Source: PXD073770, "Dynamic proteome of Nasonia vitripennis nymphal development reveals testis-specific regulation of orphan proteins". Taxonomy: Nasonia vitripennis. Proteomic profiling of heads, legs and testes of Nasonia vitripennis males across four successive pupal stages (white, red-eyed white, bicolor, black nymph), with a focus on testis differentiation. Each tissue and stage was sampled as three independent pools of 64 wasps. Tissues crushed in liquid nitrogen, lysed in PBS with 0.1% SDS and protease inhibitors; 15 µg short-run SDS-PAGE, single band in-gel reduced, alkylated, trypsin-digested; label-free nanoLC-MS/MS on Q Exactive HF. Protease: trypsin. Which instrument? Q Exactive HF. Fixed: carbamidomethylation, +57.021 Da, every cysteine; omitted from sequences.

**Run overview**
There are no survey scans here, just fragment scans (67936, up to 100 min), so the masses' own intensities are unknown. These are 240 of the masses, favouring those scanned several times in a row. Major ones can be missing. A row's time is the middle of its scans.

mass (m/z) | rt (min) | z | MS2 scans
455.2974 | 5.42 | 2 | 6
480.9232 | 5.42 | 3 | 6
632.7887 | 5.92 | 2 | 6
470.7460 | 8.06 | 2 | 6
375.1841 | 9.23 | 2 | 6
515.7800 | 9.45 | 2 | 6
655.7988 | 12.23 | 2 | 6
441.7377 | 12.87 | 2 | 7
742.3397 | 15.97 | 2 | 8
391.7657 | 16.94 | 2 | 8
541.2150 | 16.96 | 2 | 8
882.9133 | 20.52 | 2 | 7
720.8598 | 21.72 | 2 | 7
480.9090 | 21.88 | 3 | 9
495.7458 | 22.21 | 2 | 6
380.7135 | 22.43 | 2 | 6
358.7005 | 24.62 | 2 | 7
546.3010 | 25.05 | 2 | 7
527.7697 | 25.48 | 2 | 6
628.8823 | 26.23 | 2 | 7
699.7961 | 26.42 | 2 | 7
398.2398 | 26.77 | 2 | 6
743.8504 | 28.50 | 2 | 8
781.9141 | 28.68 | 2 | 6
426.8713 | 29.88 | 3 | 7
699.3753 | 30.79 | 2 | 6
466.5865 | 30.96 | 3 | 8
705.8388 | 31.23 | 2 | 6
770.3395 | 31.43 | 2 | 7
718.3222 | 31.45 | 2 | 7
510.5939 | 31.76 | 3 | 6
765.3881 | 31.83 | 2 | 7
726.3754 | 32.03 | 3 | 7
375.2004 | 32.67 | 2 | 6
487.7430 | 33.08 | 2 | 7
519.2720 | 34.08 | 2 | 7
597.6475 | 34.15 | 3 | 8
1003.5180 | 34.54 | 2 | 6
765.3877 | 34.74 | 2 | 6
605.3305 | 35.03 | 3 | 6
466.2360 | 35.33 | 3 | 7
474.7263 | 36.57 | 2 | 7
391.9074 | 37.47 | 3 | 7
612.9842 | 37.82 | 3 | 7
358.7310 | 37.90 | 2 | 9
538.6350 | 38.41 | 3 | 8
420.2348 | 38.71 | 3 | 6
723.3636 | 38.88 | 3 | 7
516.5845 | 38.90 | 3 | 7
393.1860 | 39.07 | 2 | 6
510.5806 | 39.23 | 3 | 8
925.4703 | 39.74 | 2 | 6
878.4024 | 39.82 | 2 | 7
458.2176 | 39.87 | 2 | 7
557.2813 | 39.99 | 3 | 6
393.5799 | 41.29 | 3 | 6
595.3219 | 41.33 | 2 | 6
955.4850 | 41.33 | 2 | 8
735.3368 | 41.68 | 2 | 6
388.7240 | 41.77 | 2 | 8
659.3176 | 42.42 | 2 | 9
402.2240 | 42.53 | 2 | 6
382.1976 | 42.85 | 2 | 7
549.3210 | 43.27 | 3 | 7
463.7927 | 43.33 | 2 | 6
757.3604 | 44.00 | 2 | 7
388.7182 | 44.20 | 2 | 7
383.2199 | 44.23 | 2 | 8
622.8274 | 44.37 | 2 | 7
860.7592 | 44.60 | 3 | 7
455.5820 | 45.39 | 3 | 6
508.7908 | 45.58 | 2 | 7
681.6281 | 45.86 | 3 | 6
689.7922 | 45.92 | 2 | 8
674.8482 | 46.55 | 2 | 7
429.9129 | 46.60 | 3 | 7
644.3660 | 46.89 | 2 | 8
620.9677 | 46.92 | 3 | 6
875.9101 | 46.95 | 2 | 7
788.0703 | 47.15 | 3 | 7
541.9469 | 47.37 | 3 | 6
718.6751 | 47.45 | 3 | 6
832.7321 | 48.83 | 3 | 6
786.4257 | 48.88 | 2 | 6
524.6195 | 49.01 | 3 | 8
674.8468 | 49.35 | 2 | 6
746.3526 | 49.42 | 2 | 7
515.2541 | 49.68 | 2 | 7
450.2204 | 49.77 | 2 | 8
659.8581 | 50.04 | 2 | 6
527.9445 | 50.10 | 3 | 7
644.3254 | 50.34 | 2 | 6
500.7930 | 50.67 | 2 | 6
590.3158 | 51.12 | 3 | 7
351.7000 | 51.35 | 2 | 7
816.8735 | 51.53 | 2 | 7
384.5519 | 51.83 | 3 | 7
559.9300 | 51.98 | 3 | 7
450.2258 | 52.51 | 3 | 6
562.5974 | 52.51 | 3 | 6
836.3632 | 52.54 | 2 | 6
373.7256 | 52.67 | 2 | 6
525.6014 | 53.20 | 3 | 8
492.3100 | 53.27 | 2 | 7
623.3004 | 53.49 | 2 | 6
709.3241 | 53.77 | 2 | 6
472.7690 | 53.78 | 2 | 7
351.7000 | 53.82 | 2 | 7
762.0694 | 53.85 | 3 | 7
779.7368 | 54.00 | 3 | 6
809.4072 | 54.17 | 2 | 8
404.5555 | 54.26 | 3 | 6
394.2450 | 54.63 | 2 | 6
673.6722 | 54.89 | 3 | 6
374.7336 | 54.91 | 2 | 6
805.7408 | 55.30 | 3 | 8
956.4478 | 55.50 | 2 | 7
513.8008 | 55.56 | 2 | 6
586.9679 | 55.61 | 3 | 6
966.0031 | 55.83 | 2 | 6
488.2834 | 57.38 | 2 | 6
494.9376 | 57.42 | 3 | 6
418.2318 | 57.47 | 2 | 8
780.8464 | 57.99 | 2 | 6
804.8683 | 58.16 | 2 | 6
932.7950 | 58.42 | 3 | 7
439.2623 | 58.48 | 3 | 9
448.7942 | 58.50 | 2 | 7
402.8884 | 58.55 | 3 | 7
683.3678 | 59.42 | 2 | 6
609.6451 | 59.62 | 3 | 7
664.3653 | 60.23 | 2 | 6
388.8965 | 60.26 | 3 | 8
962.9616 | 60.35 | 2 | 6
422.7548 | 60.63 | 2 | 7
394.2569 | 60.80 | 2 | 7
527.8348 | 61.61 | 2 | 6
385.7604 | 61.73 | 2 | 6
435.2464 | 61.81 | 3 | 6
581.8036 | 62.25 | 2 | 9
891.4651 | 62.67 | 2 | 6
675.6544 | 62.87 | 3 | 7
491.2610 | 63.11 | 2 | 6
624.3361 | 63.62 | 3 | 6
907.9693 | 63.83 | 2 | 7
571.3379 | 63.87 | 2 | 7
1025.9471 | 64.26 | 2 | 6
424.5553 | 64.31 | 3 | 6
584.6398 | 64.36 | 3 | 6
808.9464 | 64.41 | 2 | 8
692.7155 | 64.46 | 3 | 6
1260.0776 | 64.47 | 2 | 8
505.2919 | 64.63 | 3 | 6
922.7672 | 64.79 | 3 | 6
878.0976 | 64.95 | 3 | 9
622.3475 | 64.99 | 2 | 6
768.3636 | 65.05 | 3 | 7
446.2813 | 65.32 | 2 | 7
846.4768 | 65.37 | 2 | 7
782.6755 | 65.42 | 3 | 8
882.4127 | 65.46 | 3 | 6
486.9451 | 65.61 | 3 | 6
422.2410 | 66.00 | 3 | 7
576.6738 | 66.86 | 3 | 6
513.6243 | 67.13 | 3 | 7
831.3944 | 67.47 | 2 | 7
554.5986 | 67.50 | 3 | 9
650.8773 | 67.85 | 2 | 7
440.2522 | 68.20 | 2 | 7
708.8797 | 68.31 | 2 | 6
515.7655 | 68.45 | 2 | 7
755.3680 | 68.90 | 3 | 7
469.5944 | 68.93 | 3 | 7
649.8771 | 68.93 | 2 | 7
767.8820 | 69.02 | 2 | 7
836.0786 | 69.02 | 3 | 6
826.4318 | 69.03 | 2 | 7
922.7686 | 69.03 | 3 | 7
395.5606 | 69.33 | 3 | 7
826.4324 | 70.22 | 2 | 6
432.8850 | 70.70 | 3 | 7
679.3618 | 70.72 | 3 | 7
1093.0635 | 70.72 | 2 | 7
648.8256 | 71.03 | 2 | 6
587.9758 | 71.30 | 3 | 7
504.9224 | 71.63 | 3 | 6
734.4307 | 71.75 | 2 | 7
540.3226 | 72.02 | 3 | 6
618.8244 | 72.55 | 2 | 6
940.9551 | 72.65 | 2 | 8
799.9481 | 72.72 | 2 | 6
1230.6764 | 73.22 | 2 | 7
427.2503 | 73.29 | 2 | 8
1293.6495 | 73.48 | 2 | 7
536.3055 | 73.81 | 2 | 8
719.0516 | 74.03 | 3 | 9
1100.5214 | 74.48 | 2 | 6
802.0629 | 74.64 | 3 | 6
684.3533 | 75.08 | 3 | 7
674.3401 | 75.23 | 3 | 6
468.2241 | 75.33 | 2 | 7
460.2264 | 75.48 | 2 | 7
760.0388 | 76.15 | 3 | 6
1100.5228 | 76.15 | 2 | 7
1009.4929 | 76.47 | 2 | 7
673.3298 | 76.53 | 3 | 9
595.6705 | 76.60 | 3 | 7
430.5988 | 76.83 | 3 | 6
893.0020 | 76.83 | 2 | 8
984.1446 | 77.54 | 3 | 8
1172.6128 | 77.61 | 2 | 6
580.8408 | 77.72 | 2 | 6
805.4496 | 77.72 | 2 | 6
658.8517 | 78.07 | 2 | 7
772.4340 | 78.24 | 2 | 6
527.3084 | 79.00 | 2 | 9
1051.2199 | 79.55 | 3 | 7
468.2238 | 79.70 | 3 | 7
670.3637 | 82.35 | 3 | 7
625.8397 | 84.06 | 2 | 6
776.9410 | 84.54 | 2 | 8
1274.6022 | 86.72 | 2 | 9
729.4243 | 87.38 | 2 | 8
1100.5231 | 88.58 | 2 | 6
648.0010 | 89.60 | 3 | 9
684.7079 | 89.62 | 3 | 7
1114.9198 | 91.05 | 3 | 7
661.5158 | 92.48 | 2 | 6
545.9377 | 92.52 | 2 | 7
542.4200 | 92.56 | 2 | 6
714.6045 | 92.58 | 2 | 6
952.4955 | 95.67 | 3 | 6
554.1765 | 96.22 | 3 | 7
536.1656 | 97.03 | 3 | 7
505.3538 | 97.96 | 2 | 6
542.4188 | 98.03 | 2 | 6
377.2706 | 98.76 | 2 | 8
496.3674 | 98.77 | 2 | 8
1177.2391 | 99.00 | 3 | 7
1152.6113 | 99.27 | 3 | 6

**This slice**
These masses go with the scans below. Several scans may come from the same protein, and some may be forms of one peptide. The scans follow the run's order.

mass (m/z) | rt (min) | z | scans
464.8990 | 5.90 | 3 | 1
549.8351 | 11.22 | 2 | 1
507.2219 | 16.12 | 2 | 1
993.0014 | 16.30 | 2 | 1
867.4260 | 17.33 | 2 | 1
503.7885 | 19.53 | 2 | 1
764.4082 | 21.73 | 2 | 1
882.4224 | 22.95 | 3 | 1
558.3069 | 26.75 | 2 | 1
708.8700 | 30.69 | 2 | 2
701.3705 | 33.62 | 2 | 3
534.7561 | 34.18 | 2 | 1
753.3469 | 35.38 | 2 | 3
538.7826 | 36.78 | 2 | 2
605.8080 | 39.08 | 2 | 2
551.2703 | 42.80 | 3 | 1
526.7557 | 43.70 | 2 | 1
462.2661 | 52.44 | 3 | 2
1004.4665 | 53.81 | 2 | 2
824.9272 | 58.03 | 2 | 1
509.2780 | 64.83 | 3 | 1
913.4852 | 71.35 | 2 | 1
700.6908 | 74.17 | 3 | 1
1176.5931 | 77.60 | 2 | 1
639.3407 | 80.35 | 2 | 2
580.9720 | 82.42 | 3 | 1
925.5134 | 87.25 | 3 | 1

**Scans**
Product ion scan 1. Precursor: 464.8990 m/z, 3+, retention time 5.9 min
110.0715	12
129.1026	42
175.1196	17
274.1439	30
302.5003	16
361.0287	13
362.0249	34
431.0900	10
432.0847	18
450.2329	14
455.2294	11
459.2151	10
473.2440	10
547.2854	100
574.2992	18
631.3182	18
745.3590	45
Sequences that fit:
* RTGGTTGNTPTSSR (prob. 99%)
Fragment assignments:
- 175.12: y1
- 274.14: y5++
- 450.23: y4
- 473.24: b5
- 547.29: y5
- 574.30: b6
- 631.32: b7
- 745.36: b8

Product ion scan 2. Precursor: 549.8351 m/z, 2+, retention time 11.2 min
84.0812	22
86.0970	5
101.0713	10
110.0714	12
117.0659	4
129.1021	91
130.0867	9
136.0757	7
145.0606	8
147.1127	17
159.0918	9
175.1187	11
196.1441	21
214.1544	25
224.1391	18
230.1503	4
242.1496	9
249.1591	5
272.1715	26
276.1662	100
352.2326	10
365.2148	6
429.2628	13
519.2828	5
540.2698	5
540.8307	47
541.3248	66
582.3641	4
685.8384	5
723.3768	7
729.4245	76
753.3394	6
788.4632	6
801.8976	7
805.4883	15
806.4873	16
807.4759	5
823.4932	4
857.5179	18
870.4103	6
Sequences that fit:
* QIKPIKDTR (prob. 99%)
Fragment assignments:
- 84.08: Imm-K-NH3
- 86.10: Imm-L/I
- 101.07: a1
- 175.12: y1
- 214.15: a2
- 224.14: b2-H2O
- 242.15: b2
- 276.17: y2
- 352.23: b3-H2O
- 365.21: y6++
- 429.26: y7++
- 519.28: y4
- 540.83: parent-H2O++
- 541.32: parent-NH3++
- 729.42: y6
- 805.49: b7-H2O
- 806.49: b7-H2O M+1
- 857.52: y7

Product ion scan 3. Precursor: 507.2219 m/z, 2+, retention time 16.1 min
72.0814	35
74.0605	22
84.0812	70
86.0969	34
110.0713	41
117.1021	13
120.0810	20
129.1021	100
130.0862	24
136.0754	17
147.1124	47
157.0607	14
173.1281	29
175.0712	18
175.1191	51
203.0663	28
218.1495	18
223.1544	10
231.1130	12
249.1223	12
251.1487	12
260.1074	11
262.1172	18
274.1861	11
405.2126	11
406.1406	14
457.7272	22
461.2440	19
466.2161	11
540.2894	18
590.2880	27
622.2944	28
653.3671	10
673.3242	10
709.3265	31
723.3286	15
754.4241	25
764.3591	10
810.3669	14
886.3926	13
Sequences that fit:
* EFM[+15.9949]ENTAR (prob. 85%)
* SDTSGNFER via the M+1 peak (prob. 10%)
More than one peptide fits the precursor and some of the fragments.
Fragment assignments under the best match:
- 74.06: Imm-T
- 120.08: Imm-F
- 175.12: y1
- 249.12: a2
- 406.14: b3-H2O
- 461.24: y4
- 590.29: y5
- 673.32: y6-CH4SO

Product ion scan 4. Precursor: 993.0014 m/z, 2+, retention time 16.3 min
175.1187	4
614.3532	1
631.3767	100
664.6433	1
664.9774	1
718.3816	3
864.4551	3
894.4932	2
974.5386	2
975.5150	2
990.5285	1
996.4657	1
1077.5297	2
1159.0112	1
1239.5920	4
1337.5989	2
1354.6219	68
Sequences that fit: no reliable match

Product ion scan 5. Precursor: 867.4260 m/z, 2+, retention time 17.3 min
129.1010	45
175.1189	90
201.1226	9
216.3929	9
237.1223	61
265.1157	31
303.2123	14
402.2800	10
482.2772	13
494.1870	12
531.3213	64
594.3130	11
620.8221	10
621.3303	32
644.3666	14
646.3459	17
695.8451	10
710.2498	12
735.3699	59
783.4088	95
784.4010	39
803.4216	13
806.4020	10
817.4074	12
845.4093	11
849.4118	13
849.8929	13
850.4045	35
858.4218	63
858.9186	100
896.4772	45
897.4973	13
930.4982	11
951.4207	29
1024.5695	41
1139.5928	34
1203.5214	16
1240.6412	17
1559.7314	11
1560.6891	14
Sequences that fit:
* TYNDTDKIHDEVKR (prob. 99%)
Fragment assignments:
- 175.12: y1
- 237.12: a2
- 265.12: b2
- 303.21: y2
- 402.28: y3
- 494.19: b4
- 531.32: y4
- 620.82: y10++
- 646.35: y5
- 710.25: b6
- 735.37: y12++
- 783.41: y6
- 858.42: parent-H2O++
- 858.92: parent-NH3++
- 896.48: y7
- 951.42: b8
- 1024.57: y8
- 1139.59: y9
- 1203.52: b10
- 1240.64: y10
- 1559.73: b13

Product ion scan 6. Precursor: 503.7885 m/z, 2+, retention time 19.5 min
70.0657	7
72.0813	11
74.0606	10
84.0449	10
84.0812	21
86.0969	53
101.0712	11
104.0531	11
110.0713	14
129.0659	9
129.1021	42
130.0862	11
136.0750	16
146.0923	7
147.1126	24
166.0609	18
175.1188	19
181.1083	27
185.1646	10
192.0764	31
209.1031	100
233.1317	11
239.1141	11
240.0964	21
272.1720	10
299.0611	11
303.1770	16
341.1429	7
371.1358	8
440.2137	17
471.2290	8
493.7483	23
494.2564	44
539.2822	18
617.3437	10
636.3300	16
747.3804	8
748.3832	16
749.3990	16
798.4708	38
Sequences that fit:
* AHPDGAVVIK (prob. 90%)
Fragment assignments:
- 70.07: Imm-P
- 72.08: Imm-V
- 84.08: Imm-K-NH3
- 86.10: Imm-L/I
- 110.07: Imm-H
- 129.10: y1-H2O
- 130.09: y1-NH3
- 147.11: y1
- 181.11: a2
- 209.10: b2
- 341.14: int(PDGA)
- 440.21: int(PDGAV)
- 539.28: int(PDGAVV)
- 747.38: b8
- 798.47: y8

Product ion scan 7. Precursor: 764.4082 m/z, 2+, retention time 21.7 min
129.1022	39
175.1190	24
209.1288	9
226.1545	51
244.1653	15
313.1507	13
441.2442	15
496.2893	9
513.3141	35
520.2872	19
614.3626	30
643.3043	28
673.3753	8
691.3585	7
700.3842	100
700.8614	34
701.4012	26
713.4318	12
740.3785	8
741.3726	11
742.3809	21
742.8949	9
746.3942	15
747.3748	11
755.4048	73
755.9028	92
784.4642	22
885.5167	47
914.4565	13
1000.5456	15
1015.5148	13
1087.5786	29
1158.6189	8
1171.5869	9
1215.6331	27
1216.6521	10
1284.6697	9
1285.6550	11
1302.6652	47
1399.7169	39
Sequences that fit:
* KPSGASDTAVTPIQR (prob. 99%)
Fragment assignments:
- 175.12: y1
- 209.13: b2-NH3
- 226.15: b2
- 313.15: b7-H2O++
- 441.24: b5
- 496.29: y4-NH3
- 513.31: y4
- 614.36: y5
- 643.30: b7
- 691.36: y14-H2O++
- 713.43: y6
- 755.40: parent-H2O++
- 755.90: parent-NH3++
- 784.46: y7
- 885.52: y8
- 914.46: b10
- 1000.55: y9
- 1015.51: b11
- 1087.58: y10
- 1158.62: y11
- 1215.63: y12
- 1302.67: y13
- 1399.72: y14

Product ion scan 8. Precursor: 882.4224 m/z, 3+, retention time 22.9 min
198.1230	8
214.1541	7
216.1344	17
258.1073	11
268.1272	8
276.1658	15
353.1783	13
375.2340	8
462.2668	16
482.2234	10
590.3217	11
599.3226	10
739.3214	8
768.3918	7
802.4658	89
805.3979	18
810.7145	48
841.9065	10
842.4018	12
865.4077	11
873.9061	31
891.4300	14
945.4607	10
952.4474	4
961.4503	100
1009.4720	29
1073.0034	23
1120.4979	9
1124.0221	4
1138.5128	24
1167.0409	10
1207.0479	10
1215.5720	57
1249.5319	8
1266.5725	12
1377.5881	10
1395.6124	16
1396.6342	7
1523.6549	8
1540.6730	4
Sequences that fit:
* SKPSTPIKEHYQENDYEHSSLR (prob. 99%)
Fragment assignments:
- 198.12: b2-H2O
- 216.13: b2
- 375.23: y3
- 462.27: y4
- 599.32: y5
- 810.71: y20+++
- 891.43: y7
- 1073.00: y17++
- 1120.50: y9
- 1167.04: y19++
- 1207.05: y20-NH3++
- 1215.57: y20++
- 1249.53: y10
- 1377.59: y11
- 1523.65: y12-NH3
- 1540.67: y12
Probably mixed in: QLQEQEGM[+15.9949]SQQSVTR, 2+, precursor 882.91. Ions: y2 276.17, y5 590.32, y8 952.45, y9 1009.47, y10 1138.51, y11 1266.57, y12 1395.61

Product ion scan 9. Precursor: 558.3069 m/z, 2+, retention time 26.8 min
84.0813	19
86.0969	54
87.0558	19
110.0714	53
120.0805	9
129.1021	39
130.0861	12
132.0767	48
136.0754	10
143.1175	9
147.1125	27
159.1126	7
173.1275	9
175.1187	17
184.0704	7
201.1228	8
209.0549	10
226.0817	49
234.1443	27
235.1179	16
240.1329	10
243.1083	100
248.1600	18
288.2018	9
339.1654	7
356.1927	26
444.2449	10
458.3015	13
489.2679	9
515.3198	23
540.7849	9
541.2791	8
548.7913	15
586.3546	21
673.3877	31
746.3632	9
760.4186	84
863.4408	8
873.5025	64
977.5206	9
Sequences that fit:
* NQLSSAGPITK (prob. 99%)
Fragment assignments:
- 84.08: Imm-K-NH3
- 86.10: Imm-L/I
- 87.06: a1
- 129.10: y1-H2O
- 130.09: y1-NH3
- 147.11: y1
- 173.13: int(LS-CO)
- 201.12: int(LS)
- 226.08: b2-NH3
- 243.11: b2
- 248.16: y2
- 339.17: b3-NH3
- 356.19: b3
- 458.30: y4
- 515.32: y5
- 586.35: y6
- 673.39: y7
- 760.42: y8
- 873.50: y9

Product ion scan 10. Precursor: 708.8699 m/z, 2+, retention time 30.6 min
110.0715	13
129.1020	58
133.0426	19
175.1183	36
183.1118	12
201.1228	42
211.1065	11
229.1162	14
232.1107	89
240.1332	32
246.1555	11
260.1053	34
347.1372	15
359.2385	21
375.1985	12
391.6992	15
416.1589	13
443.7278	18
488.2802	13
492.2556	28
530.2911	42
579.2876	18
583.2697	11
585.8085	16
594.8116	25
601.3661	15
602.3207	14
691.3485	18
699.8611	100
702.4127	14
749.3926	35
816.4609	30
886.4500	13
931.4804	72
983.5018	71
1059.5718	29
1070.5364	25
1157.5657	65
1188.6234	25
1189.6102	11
Sequences that fit:
* EVEKDNTLELAR (prob. 99%)
Fragment assignments:
- 175.12: y1
- 201.12: a2
- 211.11: b2-H2O
- 229.12: b2
- 246.16: y2
- 359.24: y3
- 488.28: y4
- 530.29: y9++
- 583.27: b5-H2O
- 585.81: y10-H2O++
- 594.81: y10++
- 601.37: y5
- 699.86: parent-H2O++
- 702.41: y6
- 816.46: y7
- 931.48: y8
- 1059.57: y9
- 1188.62: y10
Probably mixed in: CVSSPHFQVAER, 2+, precursor 708.84. Ions: b2 260.11, b3 347.14, y3 375.20, y5 602.32, y6 749.39, y7 886.45, y8 983.50, y9 1070.54, y10 1157.57

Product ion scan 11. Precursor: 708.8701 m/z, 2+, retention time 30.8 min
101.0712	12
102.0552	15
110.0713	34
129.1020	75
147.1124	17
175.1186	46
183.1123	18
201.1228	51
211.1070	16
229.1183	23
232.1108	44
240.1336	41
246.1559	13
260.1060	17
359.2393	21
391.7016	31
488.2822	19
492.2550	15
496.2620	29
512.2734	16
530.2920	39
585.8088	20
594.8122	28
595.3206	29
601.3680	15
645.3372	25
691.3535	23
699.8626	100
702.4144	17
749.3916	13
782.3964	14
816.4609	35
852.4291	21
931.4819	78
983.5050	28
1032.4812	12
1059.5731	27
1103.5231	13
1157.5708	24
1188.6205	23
The same precursor as scan 10 and at about the same time. The peaks in common include that scan's y5, y6, y7, y8, y9, y9++, y10 and y10++.
Sequences that fit:
* EVEKDNTLELAR (prob. 99%)
Fragment assignments:
- 102.06: a1
- 175.12: y1
- 201.12: a2
- 211.11: b2-H2O
- 229.12: b2
- 246.16: y2
- 359.24: y3
- 488.28: y4
- 530.29: y9++
- 585.81: y10-H2O++
- 594.81: y10++
- 601.37: y5
- 699.86: parent-H2O++
- 702.41: y6
- 816.46: y7
- 931.48: y8
- 1059.57: y9
- 1188.62: y10

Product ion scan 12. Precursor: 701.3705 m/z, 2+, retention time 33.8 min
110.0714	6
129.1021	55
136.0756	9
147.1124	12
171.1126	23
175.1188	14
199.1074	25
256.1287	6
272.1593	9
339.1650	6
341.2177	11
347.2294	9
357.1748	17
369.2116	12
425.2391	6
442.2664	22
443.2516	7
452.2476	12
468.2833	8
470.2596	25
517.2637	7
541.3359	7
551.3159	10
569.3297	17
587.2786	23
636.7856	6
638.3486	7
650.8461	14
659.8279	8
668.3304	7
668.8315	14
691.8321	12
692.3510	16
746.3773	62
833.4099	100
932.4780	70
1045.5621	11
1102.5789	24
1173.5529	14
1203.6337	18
Sequences that fit:
* TPTGLVSPASGTASR (prob. 99%)
Fragment assignments:
- 171.11: a2
- 175.12: y1
- 199.11: b2
- 256.13: int(PTG)
- 272.16: a3
- 339.17: b4-H2O
- 357.17: b4
- 369.21: int(PTGL)
- 442.27: a5
- 452.25: b5-H2O
- 468.28: int(PTGLV)
- 470.26: b5
- 541.34: a6
- 551.32: b6-H2O
- 569.33: b6
- 638.35: b7-H2O
- 650.85: y14++
- 746.38: y8
- 833.41: y9
- 932.48: y10
- 1045.56: y11
- 1102.58: y12
- 1203.63: y13

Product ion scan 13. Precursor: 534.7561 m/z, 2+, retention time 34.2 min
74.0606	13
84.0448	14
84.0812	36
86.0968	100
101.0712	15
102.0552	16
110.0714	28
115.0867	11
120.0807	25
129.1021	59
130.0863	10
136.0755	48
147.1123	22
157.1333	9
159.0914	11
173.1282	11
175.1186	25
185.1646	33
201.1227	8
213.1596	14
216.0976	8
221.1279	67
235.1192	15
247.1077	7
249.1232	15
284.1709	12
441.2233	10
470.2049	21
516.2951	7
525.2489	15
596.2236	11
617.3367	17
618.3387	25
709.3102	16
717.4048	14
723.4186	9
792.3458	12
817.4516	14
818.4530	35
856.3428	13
Sequences that fit:
* LVM[+15.9949]LCTCR (prob. 99%)
Fragment assignments:
- 74.06: Imm-T
- 86.10: Imm-L/I
- 175.12: y1
- 185.16: a2
- 213.16: b2
- 596.22: y4
- 709.31: y5
- 792.35: y6-CH4SO
- 856.34: y6

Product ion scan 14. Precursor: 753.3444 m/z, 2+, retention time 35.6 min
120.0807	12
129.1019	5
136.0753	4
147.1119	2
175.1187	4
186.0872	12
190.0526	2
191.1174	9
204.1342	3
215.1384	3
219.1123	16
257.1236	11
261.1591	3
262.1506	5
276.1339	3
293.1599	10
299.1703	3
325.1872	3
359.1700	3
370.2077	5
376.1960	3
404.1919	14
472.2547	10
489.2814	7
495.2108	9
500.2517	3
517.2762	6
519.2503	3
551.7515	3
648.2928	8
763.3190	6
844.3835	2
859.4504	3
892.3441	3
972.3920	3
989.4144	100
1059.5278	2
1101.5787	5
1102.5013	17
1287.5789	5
Sequences that fit:
* FAGQLPEDEQESR (prob. 99%)
Fragment assignments:
- 120.08: Imm-F
- 175.12: y1
- 186.09: int(GQ)
- 191.12: a2
- 219.11: b2
- 257.12: int(AGQ)
- 262.15: y2
- 276.13: b3
- 299.17: int(GQL)
- 370.21: int(AGQL)
- 376.20: a4
- 404.19: b4
- 489.28: a5
- 495.21: y8++
- 500.25: b5-NH3
- 517.28: b5
- 519.25: y4
- 551.75: y9++
- 648.29: y5
- 763.32: y6
- 972.39: y8-NH3
- 989.41: y8
- 1102.50: y9
- 1287.58: y11

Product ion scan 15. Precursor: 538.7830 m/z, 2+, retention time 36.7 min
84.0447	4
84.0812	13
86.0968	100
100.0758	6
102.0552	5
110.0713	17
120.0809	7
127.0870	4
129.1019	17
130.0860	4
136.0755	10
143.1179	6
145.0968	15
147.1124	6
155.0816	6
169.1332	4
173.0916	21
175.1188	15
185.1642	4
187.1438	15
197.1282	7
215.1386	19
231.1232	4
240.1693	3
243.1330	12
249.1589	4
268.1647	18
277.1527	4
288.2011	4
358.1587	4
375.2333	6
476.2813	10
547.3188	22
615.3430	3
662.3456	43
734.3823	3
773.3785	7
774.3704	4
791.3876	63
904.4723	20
Sequences that fit:
* ATIEDATSIR (prob. 99%)
Fragment assignments:
- 84.04: Imm-E-H2O
- 86.10: Imm-L/I
- 102.06: Imm-E
- 145.10: a2
- 155.08: b2-H2O
- 173.09: b2
- 175.12: y1
- 187.14: int(TI-CO)
- 197.13: int(TI-H2O)
- 215.14: int(TI)
- 243.13: int(IE)
- 268.16: b3-H2O
- 288.20: y2
- 358.16: int(IED)
- 375.23: y3
- 476.28: y4
- 547.32: y5
- 662.35: y6
- 773.38: y7-H2O
- 791.39: y7
- 904.47: y8

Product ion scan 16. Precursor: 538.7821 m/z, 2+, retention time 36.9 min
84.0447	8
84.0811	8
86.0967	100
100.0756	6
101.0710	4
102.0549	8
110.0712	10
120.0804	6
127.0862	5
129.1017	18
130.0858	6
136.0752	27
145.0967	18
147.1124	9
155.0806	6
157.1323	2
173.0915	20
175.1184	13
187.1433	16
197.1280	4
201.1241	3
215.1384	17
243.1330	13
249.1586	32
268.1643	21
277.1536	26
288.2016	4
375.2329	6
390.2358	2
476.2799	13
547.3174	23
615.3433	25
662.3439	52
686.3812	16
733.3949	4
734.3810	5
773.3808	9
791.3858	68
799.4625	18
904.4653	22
Same precursor as scan 15 and at about the same time. The peaks in common include that scan's y1, y2, y3, y4, y5, y6, y7 and y8.
Sequences that fit:
* ATIEDATSIR (prob. 99%)
Fragment assignments:
- 84.04: Imm-E-H2O
- 86.10: Imm-L/I
- 102.05: Imm-E
- 145.10: a2
- 155.08: b2-H2O
- 173.09: b2
- 175.12: y1
- 187.14: int(TI-CO)
- 197.13: int(TI-H2O)
- 201.12: int(SI)
- 215.14: int(TI)
- 243.13: int(IE)
- 268.16: b3-H2O
- 288.20: y2
- 375.23: y3
- 476.28: y4
- 547.32: y5
- 662.34: y6
- 773.38: y7-H2O
- 791.39: y7
- 904.47: y8

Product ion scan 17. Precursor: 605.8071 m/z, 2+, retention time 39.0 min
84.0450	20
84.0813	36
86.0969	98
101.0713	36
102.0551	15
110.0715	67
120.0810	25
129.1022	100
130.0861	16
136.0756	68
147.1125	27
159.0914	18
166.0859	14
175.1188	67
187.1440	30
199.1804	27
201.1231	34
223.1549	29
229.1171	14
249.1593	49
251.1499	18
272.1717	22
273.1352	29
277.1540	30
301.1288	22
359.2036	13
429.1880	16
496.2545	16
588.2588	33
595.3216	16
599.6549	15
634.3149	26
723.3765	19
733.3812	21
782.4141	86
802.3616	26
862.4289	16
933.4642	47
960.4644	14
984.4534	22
Sequences that fit:
* YLAEVATGETR via the M+1 peak (prob. 30%)
* NWQPNGPIER (prob. 15%)
More than one peptide fits the precursor and some of the fragments.
Fragment assignments under the best match:
- 84.05: Imm-E-H2O
- 86.10: Imm-L/I
- 102.06: Imm-E
- 136.08: Imm-Y
- 175.12: y1
- 249.16: a2
- 273.14: y5-H2O++
- 277.15: b2
- 634.31: y6
- 733.38: y7
- 862.43: y8
- 933.46: y9
Probably mixed in: DITCQVAYSR, 2+, precursor 606.79. Ions: b2 229.12, y4 496.25, y5 595.32, y6 723.38, y8 984.45

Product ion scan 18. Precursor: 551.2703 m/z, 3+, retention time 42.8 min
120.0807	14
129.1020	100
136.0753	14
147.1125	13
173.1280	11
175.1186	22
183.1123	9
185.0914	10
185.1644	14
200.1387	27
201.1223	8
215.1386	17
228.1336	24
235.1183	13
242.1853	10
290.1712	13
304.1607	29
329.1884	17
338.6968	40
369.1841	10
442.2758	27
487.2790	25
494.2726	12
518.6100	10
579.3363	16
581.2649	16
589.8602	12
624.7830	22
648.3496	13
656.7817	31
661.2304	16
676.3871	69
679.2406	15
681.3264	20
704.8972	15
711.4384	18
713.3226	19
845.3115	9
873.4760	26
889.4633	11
Sequences that fit:
* ERT[+79.9663]PDPSLPHIGPR (prob. 98%)
Fragment assignments:
- 175.12: y1
- 290.17: y5++
- 329.19: y3
- 338.70: y6++
- 369.18: b3-H3PO4
- 442.28: y4
- 487.28: y9++
- 518.61: parent-H3PO4+++
- 579.34: y5
- 581.26: b5-H3PO4
- 661.23: b5-H2O
- 676.39: y6
- 679.24: b5
- 845.31: b7-H2O

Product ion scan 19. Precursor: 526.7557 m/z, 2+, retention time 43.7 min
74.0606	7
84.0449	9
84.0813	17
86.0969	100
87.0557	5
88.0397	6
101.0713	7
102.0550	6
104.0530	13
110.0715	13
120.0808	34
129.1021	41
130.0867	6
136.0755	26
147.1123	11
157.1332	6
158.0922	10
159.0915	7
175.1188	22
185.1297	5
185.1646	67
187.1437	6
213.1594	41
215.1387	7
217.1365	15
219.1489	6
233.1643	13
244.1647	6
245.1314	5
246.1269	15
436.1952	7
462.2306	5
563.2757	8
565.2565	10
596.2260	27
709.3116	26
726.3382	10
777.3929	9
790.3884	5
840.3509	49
Compared with scan 13, this peptide measures about 16.00 Da lighter. The peaks in common include scan 13's b2, y1, y4 and y5. Shifted by that mass: that scan's y6 to 840.35.
Sequences that fit:
* LVMLCTCR (prob. 99%)
Fragment assignments:
- 74.06: Imm-T
- 86.10: Imm-L/I
- 104.05: Imm-M
- 158.09: y1-NH3
- 175.12: y1
- 185.16: a2
- 213.16: b2
- 217.14: int(ML-CO)
- 245.13: int(ML)
- 436.20: y3
- 596.23: y4
- 709.31: y5
- 840.35: y6

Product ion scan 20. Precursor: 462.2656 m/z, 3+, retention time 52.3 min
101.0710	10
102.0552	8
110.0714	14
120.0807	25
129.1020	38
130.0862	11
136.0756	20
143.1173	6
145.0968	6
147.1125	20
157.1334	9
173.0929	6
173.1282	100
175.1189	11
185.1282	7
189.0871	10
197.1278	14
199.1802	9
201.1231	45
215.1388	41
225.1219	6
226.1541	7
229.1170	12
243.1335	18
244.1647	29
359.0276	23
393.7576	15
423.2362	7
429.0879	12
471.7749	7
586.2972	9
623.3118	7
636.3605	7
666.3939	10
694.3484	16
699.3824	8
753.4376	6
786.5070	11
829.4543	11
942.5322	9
Sequences that fit:
* TVELLYSHVVPK (prob. 90%)
Fragment assignments:
- 102.06: Imm-E
- 110.07: Imm-H
- 129.10: y1-H2O
- 130.09: y1-NH3
- 136.08: Imm-Y
- 147.11: y1
- 173.13: a2
- 197.13: int(VP)
- 201.12: b2
- 215.14: int(EL-CO)
- 225.12: int(EL-H2O)
- 226.15: y2-H2O
- 229.12: int(VE)
- 243.13: int(EL)
- 244.16: y2
- 423.24: int(SHVV)
- 471.77: y8++
- 666.39: y6
- 829.45: y7
- 942.53: y8

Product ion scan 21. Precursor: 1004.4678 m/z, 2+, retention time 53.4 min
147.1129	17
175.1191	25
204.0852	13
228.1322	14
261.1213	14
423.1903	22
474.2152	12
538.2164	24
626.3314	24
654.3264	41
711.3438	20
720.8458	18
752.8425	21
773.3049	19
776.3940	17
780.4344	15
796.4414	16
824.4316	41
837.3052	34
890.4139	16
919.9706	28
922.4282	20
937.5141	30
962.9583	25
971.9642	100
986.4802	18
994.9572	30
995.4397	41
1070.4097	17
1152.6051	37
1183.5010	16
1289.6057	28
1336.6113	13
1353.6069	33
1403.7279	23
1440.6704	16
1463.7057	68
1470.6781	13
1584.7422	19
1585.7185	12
Sequences that fit: unidentified

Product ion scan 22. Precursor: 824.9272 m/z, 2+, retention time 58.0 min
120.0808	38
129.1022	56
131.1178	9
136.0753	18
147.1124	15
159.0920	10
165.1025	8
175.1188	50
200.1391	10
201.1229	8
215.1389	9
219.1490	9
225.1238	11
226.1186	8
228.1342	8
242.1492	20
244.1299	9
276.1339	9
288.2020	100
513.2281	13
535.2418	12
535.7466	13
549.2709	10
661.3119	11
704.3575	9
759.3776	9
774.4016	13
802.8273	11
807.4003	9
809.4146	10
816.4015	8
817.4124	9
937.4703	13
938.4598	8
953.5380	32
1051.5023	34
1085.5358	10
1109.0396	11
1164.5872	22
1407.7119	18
Sequences that fit:
* LQDKLNYIEELDR (prob. 99%)
Fragment assignments:
- 136.08: Imm-Y
- 175.12: y1
- 225.12: b2-NH3
- 242.15: b2
- 535.24: int(YIEE)
- 661.31: y5
- 704.36: y11++
- 759.38: y12-H2O++
- 774.40: y6
- 1051.50: y8
- 1164.59: y9
- 1407.71: y11

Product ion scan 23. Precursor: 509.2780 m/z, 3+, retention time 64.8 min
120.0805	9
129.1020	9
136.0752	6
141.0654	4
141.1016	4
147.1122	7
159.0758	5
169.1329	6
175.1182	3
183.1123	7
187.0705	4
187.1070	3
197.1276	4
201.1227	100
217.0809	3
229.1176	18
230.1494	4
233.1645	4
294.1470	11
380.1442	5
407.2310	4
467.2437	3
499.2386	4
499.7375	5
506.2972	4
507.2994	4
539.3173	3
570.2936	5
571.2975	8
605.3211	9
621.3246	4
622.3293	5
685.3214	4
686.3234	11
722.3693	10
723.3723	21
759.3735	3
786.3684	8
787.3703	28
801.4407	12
Sequences that fit:
* GEPVDKVPVWIMR (prob. 90%)
Fragment assignments:
- 159.08: a2
- 175.12: y1
- 187.07: b2
- 506.30: y8-NH3++
- 605.32: y4
- 801.44: y6

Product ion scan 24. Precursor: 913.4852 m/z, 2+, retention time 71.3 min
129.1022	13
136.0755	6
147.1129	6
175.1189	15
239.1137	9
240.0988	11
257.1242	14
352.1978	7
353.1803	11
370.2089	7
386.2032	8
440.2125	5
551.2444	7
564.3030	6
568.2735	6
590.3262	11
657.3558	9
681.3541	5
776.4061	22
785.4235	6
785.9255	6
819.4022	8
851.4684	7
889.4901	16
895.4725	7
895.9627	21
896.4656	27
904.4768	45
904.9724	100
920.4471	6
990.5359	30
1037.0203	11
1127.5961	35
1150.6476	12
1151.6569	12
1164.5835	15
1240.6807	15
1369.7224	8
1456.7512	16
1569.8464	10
Sequences that fit:
* QQLSELHTLWNTVTR (prob. 99%)
Fragment assignments:
- 175.12: y1
- 239.11: b2-H2O
- 240.10: b2-NH3
- 257.12: b2
- 352.20: b3-H2O
- 353.18: b3-NH3
- 370.21: b3
- 440.21: b4-NH3
- 564.30: y9++
- 568.27: b5-H2O
- 590.33: y5
- 681.35: b6-H2O
- 776.41: y6
- 785.42: y13++
- 785.93: y13++ M+1
- 819.40: b7-NH3
- 889.49: y7
- 904.48: parent-H2O++
- 904.97: parent-NH3++
- 920.45: b8-NH3
- 990.54: y8
- 1127.60: y9
- 1240.68: y10
- 1369.72: y11
- 1456.75: y12
- 1569.85: y13

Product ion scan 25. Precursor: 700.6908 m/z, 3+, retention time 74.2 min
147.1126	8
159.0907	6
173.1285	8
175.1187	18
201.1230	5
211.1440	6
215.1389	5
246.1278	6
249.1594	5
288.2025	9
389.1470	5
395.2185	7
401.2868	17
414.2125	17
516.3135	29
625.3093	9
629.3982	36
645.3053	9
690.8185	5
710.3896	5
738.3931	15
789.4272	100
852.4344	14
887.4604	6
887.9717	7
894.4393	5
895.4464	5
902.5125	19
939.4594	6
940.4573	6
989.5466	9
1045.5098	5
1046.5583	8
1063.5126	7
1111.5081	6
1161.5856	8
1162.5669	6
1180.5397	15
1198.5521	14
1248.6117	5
Sequences that fit: none found

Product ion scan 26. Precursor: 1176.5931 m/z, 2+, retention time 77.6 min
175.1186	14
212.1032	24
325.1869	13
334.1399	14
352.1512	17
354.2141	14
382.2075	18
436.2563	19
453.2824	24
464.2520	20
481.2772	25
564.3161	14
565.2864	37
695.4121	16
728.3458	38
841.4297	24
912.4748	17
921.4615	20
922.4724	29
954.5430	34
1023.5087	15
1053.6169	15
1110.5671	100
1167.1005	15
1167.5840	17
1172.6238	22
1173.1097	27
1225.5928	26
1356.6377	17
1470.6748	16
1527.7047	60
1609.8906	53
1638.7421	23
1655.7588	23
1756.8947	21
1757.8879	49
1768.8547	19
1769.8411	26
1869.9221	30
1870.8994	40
Sequences that fit:
* VGPNITLQGNMDPTALYSTTEK via the M+2 peak (prob. 99%)
Fragment assignments:
- 212.10: int(PN)
- 325.19: int(PNI)
- 334.14: int(YST-H2O)
- 352.15: int(YST)
- 382.21: int(GPNI)
- 453.28: a5
- 464.25: b5-NH3
- 481.28: b5
- 564.32: b6-H2O
- 565.29: y5
- 695.41: b7
- 728.35: y6
- 841.43: y7
- 912.47: y8
- 1110.57: y10
- 1225.59: y11
- 1356.64: y12
- 1470.67: y13
- 1527.70: y14
- 1638.74: y15-NH3
- 1655.76: y15
- 1768.85: y16

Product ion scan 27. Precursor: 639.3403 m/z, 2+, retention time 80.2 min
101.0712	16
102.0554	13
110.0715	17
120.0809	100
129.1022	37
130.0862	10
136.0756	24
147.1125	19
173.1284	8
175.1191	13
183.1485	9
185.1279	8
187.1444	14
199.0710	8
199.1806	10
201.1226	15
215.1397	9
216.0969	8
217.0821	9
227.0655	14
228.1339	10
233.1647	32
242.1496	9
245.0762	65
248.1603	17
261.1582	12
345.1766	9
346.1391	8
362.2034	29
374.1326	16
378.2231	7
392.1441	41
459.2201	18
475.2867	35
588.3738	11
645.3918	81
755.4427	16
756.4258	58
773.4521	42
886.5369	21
Sequences that fit:
* EDFIQGILNTK (prob. 99%)
Fragment assignments:
- 101.07: Imm-Q
- 102.06: a1
- 120.08: Imm-F
- 129.10: y1-H2O
- 130.09: y1-NH3
- 147.11: y1
- 216.10: int(NT)
- 217.08: a2
- 227.07: b2-H2O
- 228.13: int(LN)
- 233.16: int(FI-CO)
- 242.15: int(IQ)
- 245.08: b2
- 248.16: y2
- 261.16: int(FI)
- 345.18: y3-NH3
- 362.20: y3
- 374.13: b3-H2O
- 378.22: y7-H2O++
- 392.14: b3
- 475.29: y4
- 588.37: y5
- 645.39: y6
- 755.44: y7-H2O
- 756.43: y7-NH3
- 773.45: y7
- 886.54: y8

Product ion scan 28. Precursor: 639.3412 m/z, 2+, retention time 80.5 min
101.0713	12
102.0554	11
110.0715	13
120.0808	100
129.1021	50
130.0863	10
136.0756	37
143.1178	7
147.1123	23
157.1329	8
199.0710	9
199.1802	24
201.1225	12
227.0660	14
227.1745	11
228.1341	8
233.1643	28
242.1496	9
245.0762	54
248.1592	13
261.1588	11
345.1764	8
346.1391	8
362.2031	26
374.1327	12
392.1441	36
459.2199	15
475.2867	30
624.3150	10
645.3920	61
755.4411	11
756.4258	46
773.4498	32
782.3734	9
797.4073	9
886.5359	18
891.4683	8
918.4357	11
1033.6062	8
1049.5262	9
The same precursor as scan 27 and at about the same time. Recurring here: that scan's b3, y1, y2, y3, y4, y6, y7 and y8.
Sequences that fit:
* EDFIQGILNTK (prob. 99%)
Fragment assignments:
- 101.07: Imm-Q
- 102.06: a1
- 120.08: Imm-F
- 129.10: y1-H2O
- 130.09: y1-NH3
- 147.11: y1
- 199.18: int(IL-CO)
- 227.07: b2-H2O
- 227.17: int(IL)
- 228.13: int(LN)
- 233.16: int(FI-CO)
- 242.15: int(IQ)
- 245.08: b2
- 248.16: y2
- 261.16: int(FI)
- 345.18: y3-NH3
- 362.20: y3
- 374.13: b3-H2O
- 392.14: b3
- 475.29: y4
- 645.39: y6
- 755.44: y7-H2O
- 756.43: y7-NH3
- 773.45: y7
- 886.54: y8
- 1033.61: y9

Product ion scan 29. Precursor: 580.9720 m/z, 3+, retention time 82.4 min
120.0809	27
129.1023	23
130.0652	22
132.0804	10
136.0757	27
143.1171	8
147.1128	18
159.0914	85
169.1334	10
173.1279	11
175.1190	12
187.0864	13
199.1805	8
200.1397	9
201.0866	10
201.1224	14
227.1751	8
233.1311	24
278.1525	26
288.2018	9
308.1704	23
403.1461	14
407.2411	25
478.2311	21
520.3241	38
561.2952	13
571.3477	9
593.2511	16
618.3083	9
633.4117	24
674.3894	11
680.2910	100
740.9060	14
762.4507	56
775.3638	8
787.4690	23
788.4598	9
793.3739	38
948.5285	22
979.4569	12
Sequences that fit:
* AVHVLLEWLSDAEMK (prob. 99%)
Fragment assignments:
- 129.10: y1-H2O
- 143.12: a2
- 147.11: y1
- 159.09: Imm-W
- 173.13: int(LS-CO)
- 199.18: int(LL-CO)
- 201.09: int(AE)
- 201.12: int(LS)
- 227.18: int(LL)
- 278.15: y2
- 308.17: b3
- 403.15: int(SDAE)
- 407.24: b4
- 478.23: y4
- 520.32: b5
- 633.41: b6
- 680.29: y6
- 762.45: b7
- 775.36: y7-H2O
- 793.37: y7
- 948.53: b8
- 979.46: y8

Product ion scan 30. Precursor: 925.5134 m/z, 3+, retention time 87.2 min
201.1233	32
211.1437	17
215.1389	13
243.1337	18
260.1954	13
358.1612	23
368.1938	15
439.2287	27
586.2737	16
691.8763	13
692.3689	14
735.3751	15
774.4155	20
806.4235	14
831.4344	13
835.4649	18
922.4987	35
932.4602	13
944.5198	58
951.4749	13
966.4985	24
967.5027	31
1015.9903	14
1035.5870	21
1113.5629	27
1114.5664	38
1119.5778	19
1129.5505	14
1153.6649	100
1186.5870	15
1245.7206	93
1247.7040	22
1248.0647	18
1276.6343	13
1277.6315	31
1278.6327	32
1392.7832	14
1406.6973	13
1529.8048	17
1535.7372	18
Sequences that fit:
* GIPHDTPIIPVGNAFPLISGSIGNFIK (prob. 90%)
Fragment assignments:
- 260.20: y2
- 368.19: int(PVGN)
- 439.23: int(PVGNA)
- 691.88: b14++
- 831.43: b8
- 835.46: y8
- 922.50: y9
- 944.52: b9
- 1035.59: y10
- 1245.72: y12
- 1392.78: y13
- 1529.80: b15

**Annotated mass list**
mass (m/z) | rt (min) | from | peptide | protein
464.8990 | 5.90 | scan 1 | RTGGTTGNTPTSSR | Microtubule-actin cross-linking factor 1 (A0A7M7Q4I4)
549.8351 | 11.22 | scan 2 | QIKPIKDTR | Microtubule-actin cross-linking factor 1 (A0A7M7Q4I4)
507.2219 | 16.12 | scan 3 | EFM[+15.9949]ENTAR | Microtubule-actin cross-linking factor 1 (A0A7M7Q4I4)
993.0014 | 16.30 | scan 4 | not assigned | -
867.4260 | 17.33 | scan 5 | TYNDTDKIHDEVKR | Microtubule-actin cross-linking factor 1 (A0A7M7Q4I4)
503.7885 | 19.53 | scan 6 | AHPDGAVVIK | Microtubule-actin cross-linking factor 1 (A0A7M7Q4I4)
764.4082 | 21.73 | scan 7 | KPSGASDTAVTPIQR | Microtubule-actin cross-linking factor 1 (A0A7M7Q4I4)
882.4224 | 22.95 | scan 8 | SKPSTPIKEHYQENDYEHSSLR | Microtubule-actin cross-linking factor 1 (A0A7M7Q4I4)
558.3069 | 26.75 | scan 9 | NQLSSAGPITK | Microtubule-actin cross-linking factor 1 (A0A7M7Q4I4)
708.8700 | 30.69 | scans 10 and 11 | EVEKDNTLELAR | Microtubule-actin cross-linking factor 1 (A0A7M7Q4I4)
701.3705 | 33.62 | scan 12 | TPTGLVSPASGTASR | Microtubule-actin cross-linking factor 1 (A0A7M7Q4I4)
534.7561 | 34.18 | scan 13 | LVM[+15.9949]LCTCR | Microtubule-actin cross-linking factor 1 (A0A7M7Q4I4)
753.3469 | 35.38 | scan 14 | FAGQLPEDEQESR | Microtubule-actin cross-linking factor 1 (A0A7M7Q4I4)
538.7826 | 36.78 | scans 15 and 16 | ATIEDATSIR | Microtubule-actin cross-linking factor 1 (A0A7M7Q4I4)
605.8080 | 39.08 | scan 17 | YLAEVATGETR via the M+1 peak (only a guess) | 14-3-3 protein zeta (A0A7M7QM96), if the peptide is right
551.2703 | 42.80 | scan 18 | ERT[+79.9663]PDPSLPHIGPR | Microtubule-actin cross-linking factor 1 (A0A7M7Q4I4)
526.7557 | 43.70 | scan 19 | LVMLCTCR | Microtubule-actin cross-linking factor 1 (A0A7M7Q4I4)
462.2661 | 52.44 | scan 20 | TVELLYSHVVPK | Phosphate carrier protein, mitochondrial (A0A7M7GD93)
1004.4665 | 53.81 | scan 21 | not assigned | -
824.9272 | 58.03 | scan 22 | LQDKLNYIEELDR | Microtubule-actin cross-linking factor 1 (A0A7M7Q4I4)
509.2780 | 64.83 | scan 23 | GEPVDKVPVWIMR | Uroporphyrinogen decarboxylase (A0A7M7J0D0)
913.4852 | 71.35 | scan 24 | QQLSELHTLWNTVTR | Microtubule-actin cross-linking factor 1 (A0A7M7Q4I4)
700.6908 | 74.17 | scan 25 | not assigned | -
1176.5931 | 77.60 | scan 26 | VGPNITLQGNMDPTALYSTTEK via the M+2 peak | Uroporphyrinogen decarboxylase (A0A7M7J0D0)
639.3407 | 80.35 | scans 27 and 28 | EDFIQGILNTK | Microtubule-actin cross-linking factor 1 (A0A7M7Q4I4)
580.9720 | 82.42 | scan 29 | AVHVLLEWLSDAEMK | Microtubule-actin cross-linking factor 1 (A0A7M7Q4I4)
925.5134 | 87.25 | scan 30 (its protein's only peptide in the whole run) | GIPHDTPIIPVGNAFPLISGSIGNFIK | Cytochrome P450 (A0A7M6US44) (rests on one peptide)

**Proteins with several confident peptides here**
- Scans 1, 2, 3, 5, 6, 7, 8, 9, 10, 11, 12, 13, 14, 15, 16, 18, 19, 22, 24, 27, 28 and 29: 18 peptides of Microtubule-actin cross-linking factor 1 (A0A7M7Q4I4). These scans cover residues 7397-7421, 7443-7457, 7460-7472, 7489-7500, 7506-7515, 7591-7598, 7611-7619, 7624-7645, 7670-7683, 7723-7735, 7777-7787, 7828-7849, 7941-7951, 8058-8071, 8094-8108 and 8210-8224 of its 8240 residues.
- Scans 23 and 26: 2 peptides of Uroporphyrinogen decarboxylase (A0A7M7J0D0). These scans cover residues 100-112 and 371-392 of its 436 residues.